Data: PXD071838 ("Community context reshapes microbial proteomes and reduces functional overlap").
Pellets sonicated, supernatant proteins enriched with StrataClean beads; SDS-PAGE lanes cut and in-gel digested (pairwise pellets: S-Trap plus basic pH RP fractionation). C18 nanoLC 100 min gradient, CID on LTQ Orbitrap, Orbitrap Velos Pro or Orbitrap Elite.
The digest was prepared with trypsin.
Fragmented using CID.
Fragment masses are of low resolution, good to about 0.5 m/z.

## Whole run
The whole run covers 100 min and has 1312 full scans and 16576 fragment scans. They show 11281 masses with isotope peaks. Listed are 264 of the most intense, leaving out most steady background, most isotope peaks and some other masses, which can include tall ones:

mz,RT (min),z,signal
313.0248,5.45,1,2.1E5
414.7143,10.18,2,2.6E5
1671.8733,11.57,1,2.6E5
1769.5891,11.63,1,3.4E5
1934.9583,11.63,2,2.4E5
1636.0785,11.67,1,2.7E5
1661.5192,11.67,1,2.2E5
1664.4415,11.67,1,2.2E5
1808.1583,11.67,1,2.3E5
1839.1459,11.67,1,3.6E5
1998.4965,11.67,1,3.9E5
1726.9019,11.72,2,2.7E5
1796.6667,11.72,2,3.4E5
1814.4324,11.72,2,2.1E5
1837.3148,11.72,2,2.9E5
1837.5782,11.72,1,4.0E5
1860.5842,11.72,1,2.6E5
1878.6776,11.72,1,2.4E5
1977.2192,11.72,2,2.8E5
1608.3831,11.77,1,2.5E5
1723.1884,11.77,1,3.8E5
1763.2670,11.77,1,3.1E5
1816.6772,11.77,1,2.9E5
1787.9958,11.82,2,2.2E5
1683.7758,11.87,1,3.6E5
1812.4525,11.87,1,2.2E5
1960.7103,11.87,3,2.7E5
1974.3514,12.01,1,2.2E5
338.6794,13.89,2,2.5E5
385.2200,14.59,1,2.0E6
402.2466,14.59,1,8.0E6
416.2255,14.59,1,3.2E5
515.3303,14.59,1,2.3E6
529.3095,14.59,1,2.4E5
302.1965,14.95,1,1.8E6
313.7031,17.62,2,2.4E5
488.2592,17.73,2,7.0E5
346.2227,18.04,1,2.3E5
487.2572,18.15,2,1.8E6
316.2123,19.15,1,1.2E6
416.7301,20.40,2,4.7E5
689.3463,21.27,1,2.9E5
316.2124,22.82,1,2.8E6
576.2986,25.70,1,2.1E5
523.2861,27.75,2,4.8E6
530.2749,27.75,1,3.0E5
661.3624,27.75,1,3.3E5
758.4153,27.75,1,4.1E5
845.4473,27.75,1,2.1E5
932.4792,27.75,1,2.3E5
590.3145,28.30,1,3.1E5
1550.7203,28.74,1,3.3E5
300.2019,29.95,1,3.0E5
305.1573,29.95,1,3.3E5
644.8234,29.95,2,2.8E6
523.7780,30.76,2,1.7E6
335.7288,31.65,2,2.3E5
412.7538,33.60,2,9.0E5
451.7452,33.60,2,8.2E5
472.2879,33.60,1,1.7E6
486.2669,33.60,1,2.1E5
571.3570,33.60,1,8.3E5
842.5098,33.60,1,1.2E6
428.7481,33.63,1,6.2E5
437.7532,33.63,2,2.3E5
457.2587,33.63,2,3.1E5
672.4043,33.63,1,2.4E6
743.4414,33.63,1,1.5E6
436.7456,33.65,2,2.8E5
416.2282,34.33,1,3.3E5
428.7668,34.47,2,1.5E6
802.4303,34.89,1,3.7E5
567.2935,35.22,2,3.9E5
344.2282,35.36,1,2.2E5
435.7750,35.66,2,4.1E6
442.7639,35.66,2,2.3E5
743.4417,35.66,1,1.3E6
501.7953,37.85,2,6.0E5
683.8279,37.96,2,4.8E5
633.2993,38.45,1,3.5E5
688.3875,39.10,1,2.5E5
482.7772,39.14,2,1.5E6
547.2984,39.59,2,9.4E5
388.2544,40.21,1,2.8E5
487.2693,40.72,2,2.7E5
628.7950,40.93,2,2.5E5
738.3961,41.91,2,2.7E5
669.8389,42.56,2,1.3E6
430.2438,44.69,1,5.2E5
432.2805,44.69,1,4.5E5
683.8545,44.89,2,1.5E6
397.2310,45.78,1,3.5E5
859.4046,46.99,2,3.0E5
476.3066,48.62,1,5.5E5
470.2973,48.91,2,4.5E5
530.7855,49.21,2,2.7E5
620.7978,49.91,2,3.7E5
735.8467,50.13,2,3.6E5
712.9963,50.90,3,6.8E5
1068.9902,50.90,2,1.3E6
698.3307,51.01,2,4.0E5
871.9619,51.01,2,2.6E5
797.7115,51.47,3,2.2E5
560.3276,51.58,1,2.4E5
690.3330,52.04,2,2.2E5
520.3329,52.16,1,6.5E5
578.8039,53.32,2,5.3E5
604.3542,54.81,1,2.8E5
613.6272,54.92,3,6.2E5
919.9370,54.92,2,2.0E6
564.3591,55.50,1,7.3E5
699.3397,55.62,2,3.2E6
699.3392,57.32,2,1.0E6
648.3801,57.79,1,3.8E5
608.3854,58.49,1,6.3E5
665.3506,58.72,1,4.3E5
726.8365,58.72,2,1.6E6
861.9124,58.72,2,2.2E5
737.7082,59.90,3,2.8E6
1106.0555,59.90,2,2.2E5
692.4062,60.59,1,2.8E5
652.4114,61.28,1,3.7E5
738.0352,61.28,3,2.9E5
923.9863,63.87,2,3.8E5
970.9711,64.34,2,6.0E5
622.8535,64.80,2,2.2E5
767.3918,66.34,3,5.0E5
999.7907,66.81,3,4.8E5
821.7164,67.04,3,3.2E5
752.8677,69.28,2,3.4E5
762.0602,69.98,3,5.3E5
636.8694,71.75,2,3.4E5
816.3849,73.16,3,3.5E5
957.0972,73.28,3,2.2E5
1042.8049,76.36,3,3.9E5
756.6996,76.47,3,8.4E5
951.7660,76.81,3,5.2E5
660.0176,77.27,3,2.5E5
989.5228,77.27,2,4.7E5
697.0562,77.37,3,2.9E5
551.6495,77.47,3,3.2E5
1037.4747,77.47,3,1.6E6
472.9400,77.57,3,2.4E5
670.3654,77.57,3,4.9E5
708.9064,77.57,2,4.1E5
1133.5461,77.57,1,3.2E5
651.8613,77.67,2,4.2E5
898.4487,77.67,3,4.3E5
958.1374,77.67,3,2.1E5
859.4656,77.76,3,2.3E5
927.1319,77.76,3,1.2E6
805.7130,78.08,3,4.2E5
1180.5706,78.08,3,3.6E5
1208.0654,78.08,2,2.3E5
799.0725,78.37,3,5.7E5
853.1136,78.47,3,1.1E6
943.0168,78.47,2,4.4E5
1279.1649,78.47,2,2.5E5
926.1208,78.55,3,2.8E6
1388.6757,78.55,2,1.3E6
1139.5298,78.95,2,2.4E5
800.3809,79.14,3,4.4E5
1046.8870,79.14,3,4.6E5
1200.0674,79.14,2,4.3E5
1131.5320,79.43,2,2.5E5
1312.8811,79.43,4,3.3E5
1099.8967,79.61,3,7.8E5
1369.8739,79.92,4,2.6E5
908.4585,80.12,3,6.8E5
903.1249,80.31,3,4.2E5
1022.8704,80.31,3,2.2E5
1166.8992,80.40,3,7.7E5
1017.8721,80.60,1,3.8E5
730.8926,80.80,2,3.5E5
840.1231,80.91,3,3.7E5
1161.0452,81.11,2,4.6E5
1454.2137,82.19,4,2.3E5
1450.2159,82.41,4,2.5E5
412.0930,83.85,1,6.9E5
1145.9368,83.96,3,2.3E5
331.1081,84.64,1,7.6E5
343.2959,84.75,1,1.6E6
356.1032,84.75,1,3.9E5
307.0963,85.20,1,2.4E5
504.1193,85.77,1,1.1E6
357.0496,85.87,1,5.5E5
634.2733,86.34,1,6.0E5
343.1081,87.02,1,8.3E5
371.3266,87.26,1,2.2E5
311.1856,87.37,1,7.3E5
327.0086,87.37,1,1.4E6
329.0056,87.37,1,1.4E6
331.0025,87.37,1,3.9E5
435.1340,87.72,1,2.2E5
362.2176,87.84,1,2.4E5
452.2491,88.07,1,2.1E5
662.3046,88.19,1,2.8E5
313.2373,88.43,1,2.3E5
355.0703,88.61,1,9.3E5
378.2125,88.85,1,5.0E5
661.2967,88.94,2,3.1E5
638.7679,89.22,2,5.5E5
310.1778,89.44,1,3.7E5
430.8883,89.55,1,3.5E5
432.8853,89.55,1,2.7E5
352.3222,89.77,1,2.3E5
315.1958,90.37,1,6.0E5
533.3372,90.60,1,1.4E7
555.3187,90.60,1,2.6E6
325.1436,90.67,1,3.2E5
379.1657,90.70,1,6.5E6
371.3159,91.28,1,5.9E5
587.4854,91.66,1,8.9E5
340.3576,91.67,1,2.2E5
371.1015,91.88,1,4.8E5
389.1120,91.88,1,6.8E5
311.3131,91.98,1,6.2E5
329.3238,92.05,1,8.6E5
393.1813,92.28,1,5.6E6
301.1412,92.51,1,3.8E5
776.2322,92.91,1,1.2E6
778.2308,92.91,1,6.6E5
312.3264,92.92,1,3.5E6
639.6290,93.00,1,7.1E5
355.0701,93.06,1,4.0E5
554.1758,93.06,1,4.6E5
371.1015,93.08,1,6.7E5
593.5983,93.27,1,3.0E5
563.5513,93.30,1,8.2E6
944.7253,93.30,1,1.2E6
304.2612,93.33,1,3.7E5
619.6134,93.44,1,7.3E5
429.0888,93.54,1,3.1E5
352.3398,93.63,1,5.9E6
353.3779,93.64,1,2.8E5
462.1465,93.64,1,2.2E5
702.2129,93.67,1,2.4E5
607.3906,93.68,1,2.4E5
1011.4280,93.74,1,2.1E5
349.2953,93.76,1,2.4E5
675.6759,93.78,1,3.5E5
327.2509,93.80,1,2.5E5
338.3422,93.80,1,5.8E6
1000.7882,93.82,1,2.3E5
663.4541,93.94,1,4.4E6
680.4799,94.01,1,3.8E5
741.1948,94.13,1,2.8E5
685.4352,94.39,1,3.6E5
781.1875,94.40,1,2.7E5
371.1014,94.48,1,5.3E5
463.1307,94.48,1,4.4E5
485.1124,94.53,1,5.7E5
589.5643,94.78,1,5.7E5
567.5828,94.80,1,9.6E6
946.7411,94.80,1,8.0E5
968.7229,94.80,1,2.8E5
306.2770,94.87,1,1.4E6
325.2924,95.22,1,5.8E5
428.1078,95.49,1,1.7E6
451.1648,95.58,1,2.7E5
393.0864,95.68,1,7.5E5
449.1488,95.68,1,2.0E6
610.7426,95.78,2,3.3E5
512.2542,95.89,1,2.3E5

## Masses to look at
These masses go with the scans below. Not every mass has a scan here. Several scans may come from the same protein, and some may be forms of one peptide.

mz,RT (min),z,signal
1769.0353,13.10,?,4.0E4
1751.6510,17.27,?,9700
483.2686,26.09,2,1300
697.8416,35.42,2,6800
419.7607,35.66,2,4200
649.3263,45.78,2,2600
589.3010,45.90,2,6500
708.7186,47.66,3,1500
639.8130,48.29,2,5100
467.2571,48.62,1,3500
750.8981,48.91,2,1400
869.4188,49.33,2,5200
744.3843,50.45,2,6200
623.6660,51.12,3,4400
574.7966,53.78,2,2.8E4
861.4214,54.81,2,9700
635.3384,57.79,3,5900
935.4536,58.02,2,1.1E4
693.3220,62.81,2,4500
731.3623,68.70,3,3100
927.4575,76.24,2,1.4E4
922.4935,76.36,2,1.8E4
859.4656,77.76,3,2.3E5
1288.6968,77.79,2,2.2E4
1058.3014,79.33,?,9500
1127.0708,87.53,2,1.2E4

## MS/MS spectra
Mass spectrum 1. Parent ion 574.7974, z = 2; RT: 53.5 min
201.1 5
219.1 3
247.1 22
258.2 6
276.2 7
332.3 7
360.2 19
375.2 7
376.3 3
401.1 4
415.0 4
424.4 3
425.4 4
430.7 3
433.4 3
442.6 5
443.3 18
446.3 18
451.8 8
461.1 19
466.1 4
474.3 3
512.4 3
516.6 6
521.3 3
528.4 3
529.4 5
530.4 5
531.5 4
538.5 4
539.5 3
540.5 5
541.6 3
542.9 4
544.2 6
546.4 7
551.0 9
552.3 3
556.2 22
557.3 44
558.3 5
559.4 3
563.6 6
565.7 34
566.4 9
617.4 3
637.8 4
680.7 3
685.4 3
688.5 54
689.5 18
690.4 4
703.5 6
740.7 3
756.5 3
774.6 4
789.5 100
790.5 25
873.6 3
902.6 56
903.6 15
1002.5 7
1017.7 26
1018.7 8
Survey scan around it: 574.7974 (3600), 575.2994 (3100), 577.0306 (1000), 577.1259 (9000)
Peaks accounted for: 219.1 (a2) | 247.1 (b2) | 258.2 (y2-H2O) | 276.2 (y2) | 332.3 (a3) | 360.2 (b3) | 375.2 (y3) | 443.3 (b4-H2O) | 446.3 (y4) | 461.1 (b4) | 546.4 (a5) | 556.2 (b5-H2O) | 565.7 (parent-H2O²⁺) | 685.4 (b6-H2O) | 688.5 (y6) | 689.5 (y6 13C) | 703.5 (b6) | 789.5 (y7) | 790.5 (y7 13C) | 873.6 (b8) | 902.6 (y8) | 903.6 (y8 13C) | 1002.5 (b9) | 1017.7 (y9) | 1018.7 (y9 13C)
Likeliest peptide: MDITLEAVEK
Confidence: very high, 99%
Other candidates: nothing close
From: DUF4342 domain-containing protein (SAMN02745229_01907, A0A1M5Z292, Butyrivibrio fibrisolvens)

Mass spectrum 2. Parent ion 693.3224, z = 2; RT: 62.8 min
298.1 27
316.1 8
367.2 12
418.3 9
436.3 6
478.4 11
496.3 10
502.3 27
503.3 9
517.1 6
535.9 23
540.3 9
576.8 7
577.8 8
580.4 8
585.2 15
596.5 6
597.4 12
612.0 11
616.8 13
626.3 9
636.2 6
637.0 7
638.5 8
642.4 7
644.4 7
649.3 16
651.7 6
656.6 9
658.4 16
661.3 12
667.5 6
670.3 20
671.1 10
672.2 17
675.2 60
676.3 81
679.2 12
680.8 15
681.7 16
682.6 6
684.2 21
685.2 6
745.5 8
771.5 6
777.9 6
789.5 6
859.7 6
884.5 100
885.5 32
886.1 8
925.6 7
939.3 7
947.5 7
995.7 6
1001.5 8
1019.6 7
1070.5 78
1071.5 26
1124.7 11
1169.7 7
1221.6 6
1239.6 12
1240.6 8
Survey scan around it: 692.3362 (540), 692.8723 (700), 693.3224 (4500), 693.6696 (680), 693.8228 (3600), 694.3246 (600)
Peaks accounted for: 298.1 (b3-H2O) | 316.1 (b3) | 367.2 (y3) | 478.4 (y4-H2O) | 496.3 (y4) | 502.3 (b4) | 503.3 (b4 13C) | 535.9 (y8²⁺) | 580.4 (y5-NH3) | 597.4 (y5) | 670.3 (b5-H2O) | 684.2 (parent-H2O²⁺) | 771.5 (b6-H2O) | 789.5 (b6) | 884.5 (y7) | 885.5 (y7 13C) | 1001.5 (b8-H2O) | 1019.6 (b8) | 1070.5 (y8) | 1071.5 (y8 13C) | 1169.7 (y9) | 1221.6 (b10-H2O) | 1239.6 (b10) | 1240.6 (b10 13C)
Likeliest peptide: DTVWWTTEGYK
Confidence: very high, 99%
Other candidates: nothing close
From: Phosphoenolpyruvate carboxykinase (ATP) (pckA, A0A1M6AEM9, Butyrivibrio fibrisolvens)

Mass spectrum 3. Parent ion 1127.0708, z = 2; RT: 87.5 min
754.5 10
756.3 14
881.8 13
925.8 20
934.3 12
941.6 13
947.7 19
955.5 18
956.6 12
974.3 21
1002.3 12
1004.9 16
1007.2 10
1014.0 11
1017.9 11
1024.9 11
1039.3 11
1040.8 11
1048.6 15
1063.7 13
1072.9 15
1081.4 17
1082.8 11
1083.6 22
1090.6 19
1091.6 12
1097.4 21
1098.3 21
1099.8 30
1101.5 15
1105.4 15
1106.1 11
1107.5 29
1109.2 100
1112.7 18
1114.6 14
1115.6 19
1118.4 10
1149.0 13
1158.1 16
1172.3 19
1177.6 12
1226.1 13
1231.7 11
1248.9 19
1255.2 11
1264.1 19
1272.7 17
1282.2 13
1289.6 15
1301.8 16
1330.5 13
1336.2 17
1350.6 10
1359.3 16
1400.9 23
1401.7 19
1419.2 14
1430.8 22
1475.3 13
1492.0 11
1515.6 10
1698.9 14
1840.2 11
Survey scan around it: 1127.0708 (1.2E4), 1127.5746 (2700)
Peaks accounted for: none made
Likeliest peptide: unassigned

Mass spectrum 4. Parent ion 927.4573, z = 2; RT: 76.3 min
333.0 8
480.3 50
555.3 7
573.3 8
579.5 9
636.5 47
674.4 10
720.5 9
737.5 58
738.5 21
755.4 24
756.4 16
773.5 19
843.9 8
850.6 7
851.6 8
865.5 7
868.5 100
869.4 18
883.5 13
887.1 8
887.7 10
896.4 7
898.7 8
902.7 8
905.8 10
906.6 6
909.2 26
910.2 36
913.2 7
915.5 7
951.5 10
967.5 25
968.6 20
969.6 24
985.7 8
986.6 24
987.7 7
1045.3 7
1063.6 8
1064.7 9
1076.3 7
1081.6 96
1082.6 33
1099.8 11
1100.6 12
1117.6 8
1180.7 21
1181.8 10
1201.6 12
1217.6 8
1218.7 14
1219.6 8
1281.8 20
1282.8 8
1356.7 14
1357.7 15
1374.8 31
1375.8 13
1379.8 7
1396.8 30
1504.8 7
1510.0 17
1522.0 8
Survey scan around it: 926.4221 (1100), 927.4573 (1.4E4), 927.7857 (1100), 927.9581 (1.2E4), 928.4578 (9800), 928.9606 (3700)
Peaks accounted for: 480.3 (y4) | 555.3 (b5-H2O) | 573.3 (b5) | 579.5 (y5) | 636.5 (y6) | 674.4 (b6) | 720.5 (y7-NH3) | 737.5 (y7) | 738.5 (y7 13C) | 755.4 (b7-H2O) | 773.5 (b7) | 850.6 (y8-H2O) | 851.6 (y8-NH3) | 868.5 (y8) | 869.4 (y8 13C) | 967.5 (y9) | 969.6 (b9-NH3) | 986.6 (b9) | 987.7 (b9 13C) | 1063.6 (y10-H2O) | 1064.7 (y10-NH3) | 1081.6 (y10) | 1082.6 (y10 13C) | 1100.6 (b10-NH3) | 1117.6 (b10) | 1180.7 (y11) | 1181.8 (y11 13C) | 1201.6 (b11-NH3) | 1218.7 (b11) | 1219.6 (b11 13C) | 1281.8 (y12) | 1282.8 (y12 13C) | 1356.7 (b13-H2O) | 1357.7 (b13-NH3) | 1374.8 (b13) | 1375.8 (b13 13C) | 1379.8 (y13-NH3) | 1396.8 (y13) | 1504.8 (b14-NH3) | 1510.0 (y14) | 1522.0 (b14)
Likeliest peptide: NTELDTVNVMTGVFTGR
Confidence: very high, 99%
Other candidates: nothing close
From: Phosphoenolpyruvate carboxykinase (ATP) (pckA, A0A1M6AEM9, Butyrivibrio fibrisolvens)

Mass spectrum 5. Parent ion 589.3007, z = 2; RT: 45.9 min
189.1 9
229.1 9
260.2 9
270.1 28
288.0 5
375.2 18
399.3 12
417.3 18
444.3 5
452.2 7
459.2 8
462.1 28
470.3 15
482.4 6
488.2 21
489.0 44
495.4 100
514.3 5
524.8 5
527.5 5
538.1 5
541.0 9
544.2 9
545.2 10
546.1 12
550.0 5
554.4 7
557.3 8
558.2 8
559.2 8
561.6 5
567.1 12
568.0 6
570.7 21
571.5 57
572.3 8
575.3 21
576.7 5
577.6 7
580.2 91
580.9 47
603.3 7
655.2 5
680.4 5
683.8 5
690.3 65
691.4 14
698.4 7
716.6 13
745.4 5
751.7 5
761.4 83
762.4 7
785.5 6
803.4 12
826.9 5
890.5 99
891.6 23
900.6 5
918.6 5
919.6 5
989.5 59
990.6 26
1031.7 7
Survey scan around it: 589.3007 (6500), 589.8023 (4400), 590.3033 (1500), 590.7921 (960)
Peaks accounted for: 189.1 (b2) | 260.2 (y2) | 270.1 (b3-H2O) | 375.2 (y3) | 399.3 (b4-H2O) | 417.3 (b4) | 444.3 (y4-H2O) | 470.3 (b5-H2O) | 488.2 (b5) | 495.4 (y9²⁺) | 546.1 (y10²⁺) | 557.3 (y5-H2O) | 575.3 (y5) | 580.2 (parent-H2O²⁺) | 603.3 (b6) | 690.3 (y6) | 691.4 (y6 13C) | 698.4 (b7-H2O) | 761.4 (y7) | 762.4 (y7 13C) | 785.5 (b8-H2O) | 803.4 (b8) | 890.5 (y8) | 891.6 (y8 13C) | 989.5 (y9) | 990.6 (y9 13C)
Likeliest peptide: STVEADLSDLK
Confidence: very high, 99%
Other candidates: nothing close
From: Chaperone protein DnaK (dnaK, A0A1M5Z975, Butyrivibrio fibrisolvens)

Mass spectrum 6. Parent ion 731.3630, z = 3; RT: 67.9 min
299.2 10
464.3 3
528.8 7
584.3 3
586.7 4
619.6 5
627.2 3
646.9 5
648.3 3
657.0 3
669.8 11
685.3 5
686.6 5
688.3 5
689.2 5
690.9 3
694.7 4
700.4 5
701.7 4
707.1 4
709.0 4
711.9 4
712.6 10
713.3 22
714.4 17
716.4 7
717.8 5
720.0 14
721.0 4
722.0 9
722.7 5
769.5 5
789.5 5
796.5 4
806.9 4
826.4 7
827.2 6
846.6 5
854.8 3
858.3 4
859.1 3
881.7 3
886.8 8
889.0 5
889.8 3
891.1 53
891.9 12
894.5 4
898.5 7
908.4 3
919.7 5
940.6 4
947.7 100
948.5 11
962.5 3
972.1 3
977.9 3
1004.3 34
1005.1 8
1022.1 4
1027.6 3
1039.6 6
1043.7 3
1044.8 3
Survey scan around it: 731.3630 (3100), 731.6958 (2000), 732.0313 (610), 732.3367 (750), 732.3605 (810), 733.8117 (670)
Peaks accounted for: 299.2 (b3) | 584.3 (y10²⁺) | 669.8 (y12²⁺ or y18³⁺) | 720.0 (y13²⁺) | 891.1 (y16²⁺) | 947.7 (y17²⁺) | 1004.3 (y18²⁺) | 1039.6 (y19²⁺)
Likeliest peptide: NALLENVTVADDGKIDFDDK
Confidence: very high, 99%
Other candidates: nothing close
From: Phosphoenolpyruvate carboxykinase (ATP) (pckA, A0A1M6AEM9, Butyrivibrio fibrisolvens)

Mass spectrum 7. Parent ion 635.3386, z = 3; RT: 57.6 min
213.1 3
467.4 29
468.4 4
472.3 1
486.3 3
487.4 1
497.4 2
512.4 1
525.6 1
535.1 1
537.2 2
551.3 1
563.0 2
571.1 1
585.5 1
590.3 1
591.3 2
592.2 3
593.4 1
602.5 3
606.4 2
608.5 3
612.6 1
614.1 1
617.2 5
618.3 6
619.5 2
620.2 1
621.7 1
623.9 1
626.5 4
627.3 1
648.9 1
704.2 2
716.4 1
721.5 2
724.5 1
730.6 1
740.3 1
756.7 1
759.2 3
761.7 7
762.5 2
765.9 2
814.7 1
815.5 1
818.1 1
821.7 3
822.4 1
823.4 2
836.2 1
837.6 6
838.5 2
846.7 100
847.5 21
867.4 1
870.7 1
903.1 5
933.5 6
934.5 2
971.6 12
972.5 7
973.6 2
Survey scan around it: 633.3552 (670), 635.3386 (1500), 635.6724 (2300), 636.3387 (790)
Peaks accounted for: 213.1 (b2) | 467.4 (y8²⁺) | 486.3 (b9²⁺) | 626.5 (b6) | 627.3 (b6 13C) | 704.2 (y12²⁺) | 721.5 (y6) | 761.7 (y13²⁺) | 837.6 (y15-H2O²⁺) | 846.7 (y15²⁺) | 903.1 (y16²⁺) | 933.5 (y8) | 934.5 (y8 13C) | 971.6 (b9) | 972.5 (b9 13C)
Likeliest peptide: VIGLDKESEPDIYNAIK
Confidence: very high, 99%
Other candidates: nothing close
From: Phosphoenolpyruvate carboxykinase (ATP) (pckA, A0A1M6AEM9, Butyrivibrio fibrisolvens)

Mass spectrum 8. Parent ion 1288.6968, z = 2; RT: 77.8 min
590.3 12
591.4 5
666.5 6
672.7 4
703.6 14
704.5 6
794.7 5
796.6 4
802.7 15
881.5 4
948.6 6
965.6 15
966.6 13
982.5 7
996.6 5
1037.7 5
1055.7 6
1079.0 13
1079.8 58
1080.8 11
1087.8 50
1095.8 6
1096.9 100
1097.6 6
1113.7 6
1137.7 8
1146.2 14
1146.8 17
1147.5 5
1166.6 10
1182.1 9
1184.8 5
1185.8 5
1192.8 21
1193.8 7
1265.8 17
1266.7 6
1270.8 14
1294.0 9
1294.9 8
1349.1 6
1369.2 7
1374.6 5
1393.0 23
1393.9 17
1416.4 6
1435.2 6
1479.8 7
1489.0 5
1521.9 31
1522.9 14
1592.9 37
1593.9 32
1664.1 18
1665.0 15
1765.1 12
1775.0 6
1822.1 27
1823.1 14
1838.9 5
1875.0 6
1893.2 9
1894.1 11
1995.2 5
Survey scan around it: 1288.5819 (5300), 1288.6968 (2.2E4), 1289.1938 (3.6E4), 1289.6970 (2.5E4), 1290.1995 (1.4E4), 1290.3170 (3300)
Peaks accounted for: 590.3 (y5) | 591.4 (y5 13C) | 666.5 (b7-H2O) | 703.6 (y6) | 704.5 (y6 13C) | 794.7 (b9-H2O) | 802.7 (y7) | 948.6 (y8-NH3) | 965.6 (y8) | 1037.7 (b12-H2O) | 1055.7 (b12) | 1079.8 (y9) | 1080.8 (y9 13C) | 1087.8 (y21-H2O²⁺) | 1096.9 (y21²⁺) | 1146.2 (y22²⁺) | 1166.6 (b13-H2O) | 1182.1 (y23²⁺) | 1184.8 (b13) | 1192.8 (y10) | 1193.8 (y10 13C) | 1265.8 (b14-H2O) | 1266.7 (b14-H2O 13C) | 1294.0 (y11) | 1294.9 (y11 13C) | 1393.0 (y12) | 1393.9 (y12 13C) | 1479.8 (b16-H2O) | 1521.9 (y13) | 1522.9 (y13 13C) | 1592.9 (y14) | 1593.9 (y14 13C) | 1664.1 (y15) | 1665.0 (y15 13C) | 1765.1 (y16) | 1775.0 (b18) | 1822.1 (y17) | 1823.1 (y17 13C) | 1875.0 (y18-H2O) | 1893.2 (y18) | 1894.1 (y18 13C)
Likeliest peptide: TIAVPTTAGTAAEVTINYVITDVQK
Confidence: very high, 99%
Other candidates: nothing close
From: Lactaldehyde reductase (SAMN02745229_00506, A0A1M5T6Y5, Butyrivibrio fibrisolvens)

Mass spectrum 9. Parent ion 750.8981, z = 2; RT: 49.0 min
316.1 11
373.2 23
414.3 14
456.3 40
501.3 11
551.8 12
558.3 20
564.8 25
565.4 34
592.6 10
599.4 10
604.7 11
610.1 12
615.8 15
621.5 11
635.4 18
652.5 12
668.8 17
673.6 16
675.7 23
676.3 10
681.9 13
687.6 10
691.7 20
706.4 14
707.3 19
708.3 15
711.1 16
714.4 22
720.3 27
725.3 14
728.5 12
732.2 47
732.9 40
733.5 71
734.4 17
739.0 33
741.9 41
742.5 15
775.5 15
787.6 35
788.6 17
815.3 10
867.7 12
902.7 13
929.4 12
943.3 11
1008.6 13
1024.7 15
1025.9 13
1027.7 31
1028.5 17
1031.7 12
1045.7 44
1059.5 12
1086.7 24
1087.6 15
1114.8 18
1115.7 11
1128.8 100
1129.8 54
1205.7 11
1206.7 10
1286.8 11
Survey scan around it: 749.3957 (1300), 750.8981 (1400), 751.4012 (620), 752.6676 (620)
Peaks accounted for: 373.2 (b4) | 456.3 (y4) | 599.4 (b6) | 714.4 (b7) | 741.9 (parent-H2O²⁺) | 787.6 (y7) | 788.6 (y7 13C) | 902.7 (y8) | 1027.7 (b10-H2O) | 1028.5 (b10-H2O 13C) | 1031.7 (y9) | 1045.7 (b10) | 1128.8 (y10) | 1129.8 (y10 13C) | 1286.8 (y12)
Likeliest peptide: LTGTPEDPAYPVLK
Confidence: very high, 99%
Other candidates: nothing close
From: Uncharacterized protein (SAMN02745229_01249, A0A1M5X2K0, Butyrivibrio fibrisolvens)

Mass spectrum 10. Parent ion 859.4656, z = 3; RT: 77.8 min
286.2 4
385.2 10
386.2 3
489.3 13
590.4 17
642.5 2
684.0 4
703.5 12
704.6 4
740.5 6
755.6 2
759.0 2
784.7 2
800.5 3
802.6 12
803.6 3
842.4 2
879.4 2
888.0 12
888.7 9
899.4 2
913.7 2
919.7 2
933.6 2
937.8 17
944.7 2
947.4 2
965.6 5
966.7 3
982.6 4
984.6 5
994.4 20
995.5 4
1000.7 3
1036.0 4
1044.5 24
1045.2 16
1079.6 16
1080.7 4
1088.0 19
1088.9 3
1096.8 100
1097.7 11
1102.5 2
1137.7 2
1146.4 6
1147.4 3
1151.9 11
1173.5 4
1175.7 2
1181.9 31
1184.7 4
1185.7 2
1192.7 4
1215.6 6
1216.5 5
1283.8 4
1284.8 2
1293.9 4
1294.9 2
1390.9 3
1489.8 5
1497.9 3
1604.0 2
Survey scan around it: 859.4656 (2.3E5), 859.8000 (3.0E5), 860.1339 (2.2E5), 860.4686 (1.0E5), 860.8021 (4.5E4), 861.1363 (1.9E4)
Same neutral mass as scan 8, in a different charge state and at about the same time. The peaks in common include that scan's y7, y8, y9, y10, y11, y21²⁺, y22²⁺ and y23²⁺.
Peaks accounted for: 286.2 (b3) | 385.2 (b4) | 386.2 (b4 13C) | 489.3 (y4) | 590.4 (y5) | 684.0 (b15-H2O²⁺) | 703.5 (y6) | 704.6 (y6 13C) | 740.5 (b16-H2O²⁺) | 755.6 (b8) | 802.6 (y7) | 803.6 (y7 13C) | 888.0 (b18²⁺) | 913.7 (b10) | 937.8 (b19²⁺) | 965.6 (y8) | 966.7 (y8 13C) | 984.6 (b11) | 994.4 (b20²⁺) | 1044.5 (b21²⁺) | 1079.6 (y9) | 1080.7 (y9 13C) | 1088.0 (y21-H2O²⁺ or y21-NH3²⁺) | 1096.8 (y21²⁺) | 1146.4 (y22²⁺) | 1151.9 (b23²⁺) | 1175.7 (y10-NH3) | 1181.9 (y23²⁺) | 1184.7 (b13) | 1185.7 (b13 13C) | 1192.7 (y10) | 1283.8 (b14) | 1284.8 (b14 13C) | 1293.9 (y11) | 1294.9 (y11 13C) | 1497.9 (b16)
Likeliest peptide: TIAVPTTAGTAAEVTINYVITDVQK
Confidence: very high, 99%
Other candidates: nothing close
From: Lactaldehyde reductase (SAMN02745229_00506, A0A1M5T6Y5, Butyrivibrio fibrisolvens)

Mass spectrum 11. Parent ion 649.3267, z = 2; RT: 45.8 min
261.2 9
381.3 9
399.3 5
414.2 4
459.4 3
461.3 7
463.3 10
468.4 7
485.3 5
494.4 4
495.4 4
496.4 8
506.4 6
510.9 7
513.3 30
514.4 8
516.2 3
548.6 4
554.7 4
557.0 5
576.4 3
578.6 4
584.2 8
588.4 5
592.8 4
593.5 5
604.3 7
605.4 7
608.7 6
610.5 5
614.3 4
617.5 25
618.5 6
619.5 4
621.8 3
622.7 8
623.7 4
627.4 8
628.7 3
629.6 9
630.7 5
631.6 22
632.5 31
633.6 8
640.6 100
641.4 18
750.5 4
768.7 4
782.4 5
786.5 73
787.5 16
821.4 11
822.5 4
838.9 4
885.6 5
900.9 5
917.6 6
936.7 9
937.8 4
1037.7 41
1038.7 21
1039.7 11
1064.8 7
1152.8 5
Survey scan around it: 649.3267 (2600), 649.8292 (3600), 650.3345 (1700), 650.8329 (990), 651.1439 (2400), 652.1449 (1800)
Peaks accounted for: 261.2 (b2) | 381.3 (y3) | 459.4 (b4-H2O) | 494.4 (y4) | 605.4 (y5-NH3) | 622.7 (y5) | 623.7 (y5 13C) | 640.6 (parent-H2O²⁺) | 750.5 (y6) | 786.5 (b7-H2O) | 787.5 (b7-H2O 13C) | 821.4 (y7) | 822.5 (y7 13C) | 917.6 (b8) | 936.7 (y8) | 937.8 (y8 13C) | 1037.7 (y9) | 1038.7 (y9 13C)
Likeliest peptide: LM(ox)TDAQQLFSK
Confidence: very high, 99%
Other candidates: nothing close
From: Chaperone protein DnaK (dnaK, A0A1M5Z975, Butyrivibrio fibrisolvens)

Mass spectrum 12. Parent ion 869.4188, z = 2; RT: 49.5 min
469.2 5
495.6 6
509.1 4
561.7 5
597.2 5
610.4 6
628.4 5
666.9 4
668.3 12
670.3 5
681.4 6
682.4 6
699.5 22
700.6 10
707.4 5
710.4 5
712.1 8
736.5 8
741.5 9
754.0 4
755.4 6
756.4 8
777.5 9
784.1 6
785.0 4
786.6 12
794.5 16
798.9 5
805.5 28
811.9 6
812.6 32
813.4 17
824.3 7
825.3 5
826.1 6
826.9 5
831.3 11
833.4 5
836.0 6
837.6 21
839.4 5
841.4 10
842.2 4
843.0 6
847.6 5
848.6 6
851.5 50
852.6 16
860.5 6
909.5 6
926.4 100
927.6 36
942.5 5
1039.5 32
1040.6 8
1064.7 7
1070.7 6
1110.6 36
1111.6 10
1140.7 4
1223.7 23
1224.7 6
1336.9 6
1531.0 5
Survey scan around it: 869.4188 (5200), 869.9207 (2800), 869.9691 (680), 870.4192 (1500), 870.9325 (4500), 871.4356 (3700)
Peaks accounted for: 610.4 (b7-H2O) | 628.4 (b7) | 668.3 (y6) | 681.4 (b8-H2O) | 699.5 (b8) | 700.6 (b8 13C) | 755.4 (y7) | 794.5 (b9-H2O) | 805.5 (y17²⁺) | 812.6 (b9) | 813.4 (b9 13C) | 851.5 (b10-H2O) | 852.6 (b10-H2O 13C) | 860.5 (parent-H2O²⁺) | 909.5 (y10-NH3) | 926.4 (y10) | 927.6 (y10 13C) | 1039.5 (y11) | 1040.6 (y11 13C) | 1070.7 (b13) | 1110.6 (y12) | 1111.6 (y12 13C) | 1223.7 (y13) | 1224.7 (y13 13C) | 1336.9 (y14)
Likeliest peptide: AGADSIIAIGGGSSM(ox)DTAK
Confidence: very high, 99%
Other candidates: nothing close
From: Lactaldehyde reductase (SAMN02745229_00506, A0A1M5T6Y5, Butyrivibrio fibrisolvens)

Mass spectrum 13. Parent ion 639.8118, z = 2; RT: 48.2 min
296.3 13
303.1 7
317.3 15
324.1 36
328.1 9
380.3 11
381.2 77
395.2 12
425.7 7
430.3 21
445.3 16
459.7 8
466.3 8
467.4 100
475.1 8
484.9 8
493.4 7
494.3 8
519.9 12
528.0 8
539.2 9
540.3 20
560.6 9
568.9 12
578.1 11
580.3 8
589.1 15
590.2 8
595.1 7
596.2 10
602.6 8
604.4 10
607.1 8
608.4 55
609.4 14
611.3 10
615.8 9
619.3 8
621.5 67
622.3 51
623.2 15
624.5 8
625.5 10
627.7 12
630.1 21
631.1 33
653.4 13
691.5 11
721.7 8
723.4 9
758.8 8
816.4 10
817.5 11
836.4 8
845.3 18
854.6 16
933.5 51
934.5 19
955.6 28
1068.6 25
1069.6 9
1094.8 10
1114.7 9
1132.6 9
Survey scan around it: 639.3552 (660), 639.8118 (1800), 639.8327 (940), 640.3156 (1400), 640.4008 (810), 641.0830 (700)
Peaks accounted for: 328.1 (b3-H2O) | 445.3 (y4) | 467.4 (y8²⁺) | 540.3 (b5-H2O) | 608.4 (y5) | 609.4 (y5 13C) | 631.1 (parent-H2O²⁺) | 653.4 (b6-H2O) | 816.4 (b7-H2O) | 836.4 (y7) | 933.5 (y8) | 934.5 (y8 13C) | 1114.7 (b10-H2O) | 1132.6 (b10)
Likeliest peptide: ESEPDIYNAIK
Confidence: high, 90%
Other candidates: nothing close
From: Phosphoenolpyruvate carboxykinase (ATP) (pckA, A0A1M6AEM9, Butyrivibrio fibrisolvens)

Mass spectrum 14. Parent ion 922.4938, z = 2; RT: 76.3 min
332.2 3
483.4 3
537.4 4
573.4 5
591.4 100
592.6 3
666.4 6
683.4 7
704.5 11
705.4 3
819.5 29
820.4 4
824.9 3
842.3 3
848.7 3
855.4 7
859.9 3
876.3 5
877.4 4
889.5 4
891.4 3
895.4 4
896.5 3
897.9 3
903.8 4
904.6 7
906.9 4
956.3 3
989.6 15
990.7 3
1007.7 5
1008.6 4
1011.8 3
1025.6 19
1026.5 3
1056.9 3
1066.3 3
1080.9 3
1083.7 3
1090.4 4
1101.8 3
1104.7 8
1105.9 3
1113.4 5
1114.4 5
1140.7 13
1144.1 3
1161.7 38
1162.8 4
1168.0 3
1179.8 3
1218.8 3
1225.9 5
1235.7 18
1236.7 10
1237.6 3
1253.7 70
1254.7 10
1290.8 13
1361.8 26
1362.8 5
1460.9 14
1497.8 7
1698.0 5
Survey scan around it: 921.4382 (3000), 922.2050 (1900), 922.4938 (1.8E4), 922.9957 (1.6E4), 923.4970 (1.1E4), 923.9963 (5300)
Peaks accounted for: 483.4 (b5) | 537.4 (b6-NH3) | 573.4 (y5-H2O) | 591.4 (y5) | 592.6 (y5 13C) | 666.4 (b7-NH3) | 683.4 (b7) | 704.5 (y6) | 705.4 (y6 13C) | 819.5 (y7) | 820.4 (y7 13C) | 855.4 (b9) | 989.6 (y9) | 990.7 (y9 13C) | 1007.7 (b11-H2O) | 1025.6 (b11) | 1026.5 (b11 13C) | 1104.7 (y10) | 1105.9 (y10 13C) | 1140.7 (b12) | 1161.7 (y11) | 1162.8 (y11 13C) | 1235.7 (b13-H2O) | 1253.7 (b13) | 1254.7 (b13 13C) | 1290.8 (y12) | 1361.8 (y13) | 1362.8 (y13 13C) | 1460.9 (y14) | 1497.8 (b15) | 1698.0 (b17)
Likeliest peptide: GNLVVAEGDGIDIPFSIK
Confidence: very high, 99%
Other candidates: nothing close
From: dTDP-4-dehydrorhamnose 3,5-epimerase (SAMN02745229_02870, A0A1M6A3T3, Butyrivibrio fibrisolvens)

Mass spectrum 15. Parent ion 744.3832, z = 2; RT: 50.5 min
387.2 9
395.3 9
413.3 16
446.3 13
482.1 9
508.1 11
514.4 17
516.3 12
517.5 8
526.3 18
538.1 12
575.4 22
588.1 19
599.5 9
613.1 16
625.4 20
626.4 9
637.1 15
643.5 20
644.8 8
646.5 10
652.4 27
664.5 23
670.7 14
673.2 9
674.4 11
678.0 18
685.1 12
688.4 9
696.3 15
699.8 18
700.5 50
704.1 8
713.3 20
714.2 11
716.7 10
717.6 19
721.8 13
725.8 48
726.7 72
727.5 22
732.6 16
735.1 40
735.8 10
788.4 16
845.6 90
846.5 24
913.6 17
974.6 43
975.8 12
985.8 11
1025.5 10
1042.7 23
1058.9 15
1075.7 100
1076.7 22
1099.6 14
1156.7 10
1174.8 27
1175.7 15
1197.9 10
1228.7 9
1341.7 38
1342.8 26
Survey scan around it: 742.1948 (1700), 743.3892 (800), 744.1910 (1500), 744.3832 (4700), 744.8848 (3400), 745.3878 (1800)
Peaks accounted for: 413.3 (b4) | 446.3 (y4) | 514.4 (b5) | 575.4 (y5) | 588.1 (y11²⁺) | 643.5 (b6) | 674.4 (y6) | 700.5 (b7) | 735.1 (parent-H2O²⁺) | 788.4 (y7) | 845.6 (y8) | 846.5 (y8 13C) | 913.6 (b9) | 974.6 (y9) | 975.8 (y9 13C) | 1042.7 (b10) | 1075.7 (y10) | 1076.7 (y10 13C) | 1174.8 (y11) | 1175.7 (y11 13C) | 1228.7 (b12) | 1341.7 (b13) | 1342.8 (b13 13C)
Likeliest peptide: ALEVTEGNVEDAIK
Confidence: very high, 99%
Other candidates: nothing close
From: DUF4342 domain-containing protein (SAMN02745229_01907, A0A1M5Z292, Butyrivibrio fibrisolvens)

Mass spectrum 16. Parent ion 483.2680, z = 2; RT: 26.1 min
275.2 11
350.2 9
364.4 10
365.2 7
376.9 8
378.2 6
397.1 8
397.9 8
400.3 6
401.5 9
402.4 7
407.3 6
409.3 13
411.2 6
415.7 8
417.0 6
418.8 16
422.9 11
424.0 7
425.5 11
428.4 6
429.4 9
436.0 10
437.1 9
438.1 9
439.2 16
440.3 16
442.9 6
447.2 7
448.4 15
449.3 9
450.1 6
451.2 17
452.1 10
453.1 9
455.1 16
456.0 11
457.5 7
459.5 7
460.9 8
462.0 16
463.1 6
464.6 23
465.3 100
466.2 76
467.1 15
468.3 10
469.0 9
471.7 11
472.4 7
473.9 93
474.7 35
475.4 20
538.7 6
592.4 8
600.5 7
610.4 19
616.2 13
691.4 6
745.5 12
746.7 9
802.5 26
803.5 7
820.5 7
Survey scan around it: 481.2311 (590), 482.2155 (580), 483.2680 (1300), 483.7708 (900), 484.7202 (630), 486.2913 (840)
Peaks accounted for: 275.2 (y2) | 350.2 (b3) | 473.9 (parent-H2O²⁺) | 592.4 (b5) | 616.2 (y5) | 691.4 (b6) | 745.5 (y6) | 802.5 (y7) | 803.5 (y7 13C)
Likeliest peptide: YGEELVKK
Confidence: high, 95%
Other candidates: nothing close
From: Phosphoenolpyruvate carboxykinase (ATP) (pckA, A0A1M6AEM9, Butyrivibrio fibrisolvens)

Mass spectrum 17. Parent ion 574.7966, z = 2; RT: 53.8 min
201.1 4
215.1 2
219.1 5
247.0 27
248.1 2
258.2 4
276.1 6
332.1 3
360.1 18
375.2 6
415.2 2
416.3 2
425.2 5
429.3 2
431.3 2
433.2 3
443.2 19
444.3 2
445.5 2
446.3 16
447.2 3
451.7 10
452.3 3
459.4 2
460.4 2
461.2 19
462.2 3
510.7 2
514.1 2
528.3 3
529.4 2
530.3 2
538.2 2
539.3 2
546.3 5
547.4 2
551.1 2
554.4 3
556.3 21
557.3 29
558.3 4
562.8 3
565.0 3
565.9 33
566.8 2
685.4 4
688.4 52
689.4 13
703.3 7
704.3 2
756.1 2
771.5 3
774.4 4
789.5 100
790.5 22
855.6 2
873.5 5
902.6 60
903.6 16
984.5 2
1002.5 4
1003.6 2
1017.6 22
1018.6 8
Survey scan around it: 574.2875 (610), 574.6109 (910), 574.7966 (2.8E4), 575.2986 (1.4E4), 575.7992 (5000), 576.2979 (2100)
Same precursor as scan 1 and at about the same time. Shared peaks include scan 1's b9, y2, y3, y4, y6, y7, y8 and y9.
Peaks accounted for: 219.1 (a2) | 247.0 (b2) | 258.2 (y2-H2O) | 276.1 (y2) | 332.1 (a3) | 360.1 (b3) | 375.2 (y3) | 433.2 (a4) | 443.2 (b4-H2O) | 444.3 (b4-H2O 13C) | 446.3 (y4) | 447.2 (y4 13C) | 451.7 (y8²⁺) | 461.2 (b4) | 462.2 (b4 13C) | 546.3 (a5) | 556.3 (b5-H2O) | 557.3 (y5-H2O) | 565.9 (parent-H2O²⁺) | 685.4 (b6-H2O) | 688.4 (y6) | 689.4 (y6 13C) | 703.3 (b6) | 704.3 (b6 13C) | 771.5 (y7-H2O) | 774.4 (b7) | 789.5 (y7) | 790.5 (y7 13C) | 855.6 (b8-H2O) | 873.5 (b8) | 902.6 (y8) | 903.6 (y8 13C) | 984.5 (b9-H2O) | 1002.5 (b9) | 1003.6 (b9 13C) | 1017.6 (y9) | 1018.6 (y9 13C)
Likeliest peptide: MDITLEAVEK
Confidence: very high, 99%
Other candidates: nothing close
From: DUF4342 domain-containing protein (SAMN02745229_01907, A0A1M5Z292, Butyrivibrio fibrisolvens)

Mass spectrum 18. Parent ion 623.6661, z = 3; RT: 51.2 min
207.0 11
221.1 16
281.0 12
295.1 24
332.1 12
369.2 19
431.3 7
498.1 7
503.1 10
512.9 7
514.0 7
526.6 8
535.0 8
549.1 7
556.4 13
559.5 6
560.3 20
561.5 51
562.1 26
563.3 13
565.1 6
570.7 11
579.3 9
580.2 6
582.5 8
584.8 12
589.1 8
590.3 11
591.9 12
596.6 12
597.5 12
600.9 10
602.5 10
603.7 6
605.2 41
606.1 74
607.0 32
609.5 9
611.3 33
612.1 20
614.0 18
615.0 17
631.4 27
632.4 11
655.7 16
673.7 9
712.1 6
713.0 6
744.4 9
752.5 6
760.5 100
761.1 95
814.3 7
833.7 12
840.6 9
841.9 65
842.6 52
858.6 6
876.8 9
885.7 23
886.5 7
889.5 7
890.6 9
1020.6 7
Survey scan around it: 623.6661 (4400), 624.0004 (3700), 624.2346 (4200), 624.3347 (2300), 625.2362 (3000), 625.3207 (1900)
Peaks accounted for: 332.1 (b3-H2O) | 560.3 (y5 or b5) | 631.4 (y6) | 632.4 (y6 13C) | 655.7 (y12²⁺ or b12²⁺) | 712.1 (y13²⁺) | 744.4 (y7) | 760.5 (y14²⁺) | 841.9 (y15²⁺) | 858.6 (y8) | 885.7 (y16²⁺)
Likeliest peptide: VSYPISHINNIAAEVNK
Confidence: very high, 99%
Other candidates: nothing close
From: Phosphoenolpyruvate carboxykinase (ATP) (pckA, A0A1M6AEM9, Butyrivibrio fibrisolvens)

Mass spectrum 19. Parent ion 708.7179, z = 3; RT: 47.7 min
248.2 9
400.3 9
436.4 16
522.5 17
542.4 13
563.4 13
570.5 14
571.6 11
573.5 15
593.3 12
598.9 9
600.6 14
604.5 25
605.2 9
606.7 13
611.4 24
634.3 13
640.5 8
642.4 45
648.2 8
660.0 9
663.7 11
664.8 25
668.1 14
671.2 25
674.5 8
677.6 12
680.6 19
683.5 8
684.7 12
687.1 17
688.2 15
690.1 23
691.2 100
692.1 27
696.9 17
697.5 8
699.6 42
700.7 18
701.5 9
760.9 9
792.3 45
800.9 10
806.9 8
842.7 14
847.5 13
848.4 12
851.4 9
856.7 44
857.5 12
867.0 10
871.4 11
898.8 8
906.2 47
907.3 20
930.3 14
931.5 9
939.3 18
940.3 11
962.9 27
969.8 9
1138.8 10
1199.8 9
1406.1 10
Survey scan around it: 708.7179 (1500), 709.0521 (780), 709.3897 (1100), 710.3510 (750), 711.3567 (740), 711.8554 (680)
Peaks accounted for: 248.2 (y2) | 436.4 (y8²⁺) | 542.4 (b5) | 573.5 (y5) | 604.5 (y16³⁺) | 606.7 (y11²⁺) | 642.4 (y17³⁺) | 671.2 (y12²⁺) | 792.3 (y14²⁺) | 856.7 (y15²⁺) | 871.4 (y8) | 906.2 (y16²⁺) | 939.3 (b17²⁺) | 962.9 (y17²⁺)
Likeliest peptide: EAIVEIEKPEDAVKPVETK
Confidence: very high, 99%
Other candidates: nothing close
From: Preprotein translocase subunit YajC (SAMN02745229_00039, A0A1M5PMS9, Butyrivibrio fibrisolvens)

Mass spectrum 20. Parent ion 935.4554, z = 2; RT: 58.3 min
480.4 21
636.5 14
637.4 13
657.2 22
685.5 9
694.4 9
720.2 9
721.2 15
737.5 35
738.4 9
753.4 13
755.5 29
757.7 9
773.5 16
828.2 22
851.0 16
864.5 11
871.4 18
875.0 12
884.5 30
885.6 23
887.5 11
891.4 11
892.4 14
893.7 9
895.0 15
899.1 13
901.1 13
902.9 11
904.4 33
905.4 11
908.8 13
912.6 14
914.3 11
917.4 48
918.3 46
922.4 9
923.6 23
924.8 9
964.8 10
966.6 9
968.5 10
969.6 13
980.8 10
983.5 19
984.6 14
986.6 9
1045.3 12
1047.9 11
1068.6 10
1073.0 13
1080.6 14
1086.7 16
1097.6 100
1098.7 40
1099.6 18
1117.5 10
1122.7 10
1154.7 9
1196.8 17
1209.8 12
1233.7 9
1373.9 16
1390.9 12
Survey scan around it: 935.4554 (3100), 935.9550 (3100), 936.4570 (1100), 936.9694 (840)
Relative to scan 4, the neutral mass is about 16.00 Da heavier. Recurring here: scan 4's b7, b9, y4, y6 and y7. Shifted by that mass: scan 4's y8 to 884.5, y9 to 983.5, y10 to 1097.6, y11 to 1196.8.
Peaks accounted for: 480.4 (y4) | 636.5 (y6) | 737.5 (y7) | 738.4 (y7 13C) | 755.5 (b7-H2O) | 773.5 (b7) | 828.2 (y15²⁺) | 884.5 (y8) | 887.5 (b8) | 966.6 (y9-NH3) | 968.5 (b9-H2O) | 969.6 (b9-NH3) | 983.5 (y9) | 984.6 (y9 13C) | 986.6 (b9) | 1080.6 (y10-NH3) | 1097.6 (y10) | 1098.7 (y10 13C) | 1196.8 (y11)
Likeliest peptide: NTELDTVNVM(ox)TGVFTGR
Confidence: very high, 99%
Other candidates: nothing close
From: Phosphoenolpyruvate carboxykinase (ATP) (pckA, A0A1M6AEM9, Butyrivibrio fibrisolvens)

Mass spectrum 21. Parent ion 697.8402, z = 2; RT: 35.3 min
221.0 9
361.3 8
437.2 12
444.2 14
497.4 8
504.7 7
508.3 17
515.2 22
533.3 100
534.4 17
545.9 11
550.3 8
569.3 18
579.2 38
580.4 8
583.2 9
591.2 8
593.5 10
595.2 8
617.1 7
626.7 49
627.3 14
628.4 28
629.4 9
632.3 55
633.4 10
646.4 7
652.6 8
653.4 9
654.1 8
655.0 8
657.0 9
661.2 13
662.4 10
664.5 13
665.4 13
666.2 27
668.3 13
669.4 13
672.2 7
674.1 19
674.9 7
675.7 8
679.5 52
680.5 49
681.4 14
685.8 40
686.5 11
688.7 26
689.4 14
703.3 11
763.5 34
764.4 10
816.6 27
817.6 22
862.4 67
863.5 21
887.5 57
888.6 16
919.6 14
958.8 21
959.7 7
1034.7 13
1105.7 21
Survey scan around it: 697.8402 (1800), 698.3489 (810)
Peaks accounted for: 361.3 (y3) | 437.2 (b4) | 444.2 (y9²⁺) | 508.3 (b5) | 515.2 (y5-H2O) | 533.3 (y5) | 534.4 (y5 13C) | 579.2 (b6) | 580.4 (b6 13C) | 626.7 (y12²⁺) | 632.3 (y6) | 633.4 (y6 13C) | 688.7 (parent-H2O²⁺) | 703.3 (y7) | 763.5 (b8) | 764.4 (b8 13C) | 816.6 (y8) | 862.4 (b9) | 863.5 (b9 13C) | 887.5 (y9) | 888.6 (y9 13C) | 919.6 (b10) | 958.8 (y10) | 959.7 (y10 13C) | 1105.7 (y11)
Likeliest peptide: AAM(ox)M(ox)AALAVGDSVR
Confidence: very high, 99%
Other candidates: nothing close
From: Preprotein translocase subunit YajC (SAMN02745229_00039, A0A1M5PMS9, Butyrivibrio fibrisolvens)

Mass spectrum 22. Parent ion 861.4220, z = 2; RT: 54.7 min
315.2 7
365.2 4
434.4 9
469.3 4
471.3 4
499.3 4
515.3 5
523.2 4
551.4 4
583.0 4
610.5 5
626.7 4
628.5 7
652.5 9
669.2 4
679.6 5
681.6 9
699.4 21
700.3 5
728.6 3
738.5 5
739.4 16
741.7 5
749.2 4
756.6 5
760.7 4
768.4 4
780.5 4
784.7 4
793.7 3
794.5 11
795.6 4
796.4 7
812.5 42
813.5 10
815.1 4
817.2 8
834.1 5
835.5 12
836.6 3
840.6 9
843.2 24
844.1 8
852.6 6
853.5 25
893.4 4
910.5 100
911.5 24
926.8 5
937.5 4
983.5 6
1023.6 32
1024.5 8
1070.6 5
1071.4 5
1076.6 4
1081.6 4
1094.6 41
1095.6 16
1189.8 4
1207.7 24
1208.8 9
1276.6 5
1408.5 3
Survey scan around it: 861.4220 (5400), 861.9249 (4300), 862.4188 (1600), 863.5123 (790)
Against scan 12, this peptide measures about 15.99 Da lighter. Recurring here: scan 12's b7, b8, b9 and b13. Shifted by that mass: that scan's y7 to 739.4, y10 to 910.5, y11 to 1023.6, y12 to 1094.6, y13 to 1207.7.
Peaks accounted for: 315.2 (b4) | 434.4 (y4) | 515.3 (b6) | 610.5 (b7-H2O) | 628.5 (b7) | 681.6 (b8-H2O) | 699.4 (b8) | 700.3 (b8 13C) | 739.4 (y7) | 794.5 (b9-H2O) | 795.6 (b9-H2O 13C) | 796.4 (y8) | 812.5 (b9) | 813.5 (b9 13C) | 853.5 (y9) | 893.4 (y10-NH3) | 910.5 (y10) | 911.5 (y10 13C) | 983.5 (b12) | 1023.6 (y11) | 1024.5 (y11 13C) | 1070.6 (b13) | 1076.6 (y12-H2O) | 1094.6 (y12) | 1095.6 (y12 13C) | 1207.7 (y13) | 1208.8 (y13 13C)
Likeliest peptide: AGADSIIAIGGGSSMDTAK
Confidence: very high, 99%
Other candidates: nothing close
From: Lactaldehyde reductase (SAMN02745229_00506, A0A1M5T6Y5, Butyrivibrio fibrisolvens)

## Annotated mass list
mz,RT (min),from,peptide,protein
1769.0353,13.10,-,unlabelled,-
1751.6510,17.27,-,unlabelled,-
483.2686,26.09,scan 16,YGEELVKK,pckA
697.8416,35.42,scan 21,AAM(ox)M(ox)AALAVGDSVR,Preprotein translocase subunit YajC (A0A1M5PMS9)
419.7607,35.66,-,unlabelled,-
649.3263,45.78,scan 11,LM(ox)TDAQQLFSK,dnaK
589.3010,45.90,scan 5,STVEADLSDLK,dnaK
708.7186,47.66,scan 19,EAIVEIEKPEDAVKPVETK,Preprotein translocase subunit YajC (A0A1M5PMS9)
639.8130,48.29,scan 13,ESEPDIYNAIK,pckA
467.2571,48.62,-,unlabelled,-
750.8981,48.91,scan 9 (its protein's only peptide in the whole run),LTGTPEDPAYPVLK,Uncharacterized protein (A0A1M5X2K0) (rests on one peptide)
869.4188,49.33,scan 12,AGADSIIAIGGGSSM(ox)DTAK,Lactaldehyde reductase (A0A1M5T6Y5)
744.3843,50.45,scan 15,ALEVTEGNVEDAIK,DUF4342 domain-containing protein (A0A1M5Z292)
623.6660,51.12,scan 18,VSYPISHINNIAAEVNK,pckA
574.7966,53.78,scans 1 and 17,MDITLEAVEK,DUF4342 domain-containing protein (A0A1M5Z292)
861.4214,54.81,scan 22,AGADSIIAIGGGSSMDTAK,Lactaldehyde reductase (A0A1M5T6Y5)
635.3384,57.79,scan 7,VIGLDKESEPDIYNAIK,pckA
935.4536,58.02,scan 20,NTELDTVNVM(ox)TGVFTGR,pckA
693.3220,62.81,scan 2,DTVWWTTEGYK,pckA
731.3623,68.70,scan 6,NALLENVTVADDGKIDFDDK,pckA
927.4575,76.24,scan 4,NTELDTVNVMTGVFTGR,pckA
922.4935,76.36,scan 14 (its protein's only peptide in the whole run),GNLVVAEGDGIDIPFSIK,"dTDP-4-dehydrorhamnose 3,5-epimerase (A0A1M6A3T3) (rests on one peptide)"
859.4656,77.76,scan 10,TIAVPTTAGTAAEVTINYVITDVQK,Lactaldehyde reductase (A0A1M5T6Y5)
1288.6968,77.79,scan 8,TIAVPTTAGTAAEVTINYVITDVQK,Lactaldehyde reductase (A0A1M5T6Y5)
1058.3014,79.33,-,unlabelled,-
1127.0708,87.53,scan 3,unlabelled,-

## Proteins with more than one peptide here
- Scans 1, 15 and 17: 2 peptides of DUF4342 domain-containing protein (SAMN02745229_01907, A0A1M5Z292, Butyrivibrio fibrisolvens). These scans cover residues 1-10 and 25-38 of its 127 residues.
- Scans 2, 4, 6, 7, 13, 16, 18 and 20: 7 peptides of Phosphoenolpyruvate carboxykinase (ATP) (pckA, A0A1M6AEM9, Butyrivibrio fibrisolvens). These scans cover residues 43-59, 74-84, 283-299, 301-320, 328-344 and 418-425 of its 537 residues.
- Scans 5 and 11: 2 peptides of Chaperone protein DnaK (dnaK, A0A1M5Z975, Butyrivibrio fibrisolvens). These scans cover residues 536-546 and 572-582 of its 624 residues.
- Scans 8, 10, 12 and 22: 2 peptides of Lactaldehyde reductase (SAMN02745229_00506, A0A1M5T6Y5, Butyrivibrio fibrisolvens). These scans cover residues 86-104 and 134-158 of its 381 residues.
- Scans 19 and 21: 2 peptides of Preprotein translocase subunit YajC (SAMN02745229_00039, A0A1M5PMS9, Butyrivibrio fibrisolvens). These scans cover residues 50-63 and 97-115 of its 122 residues.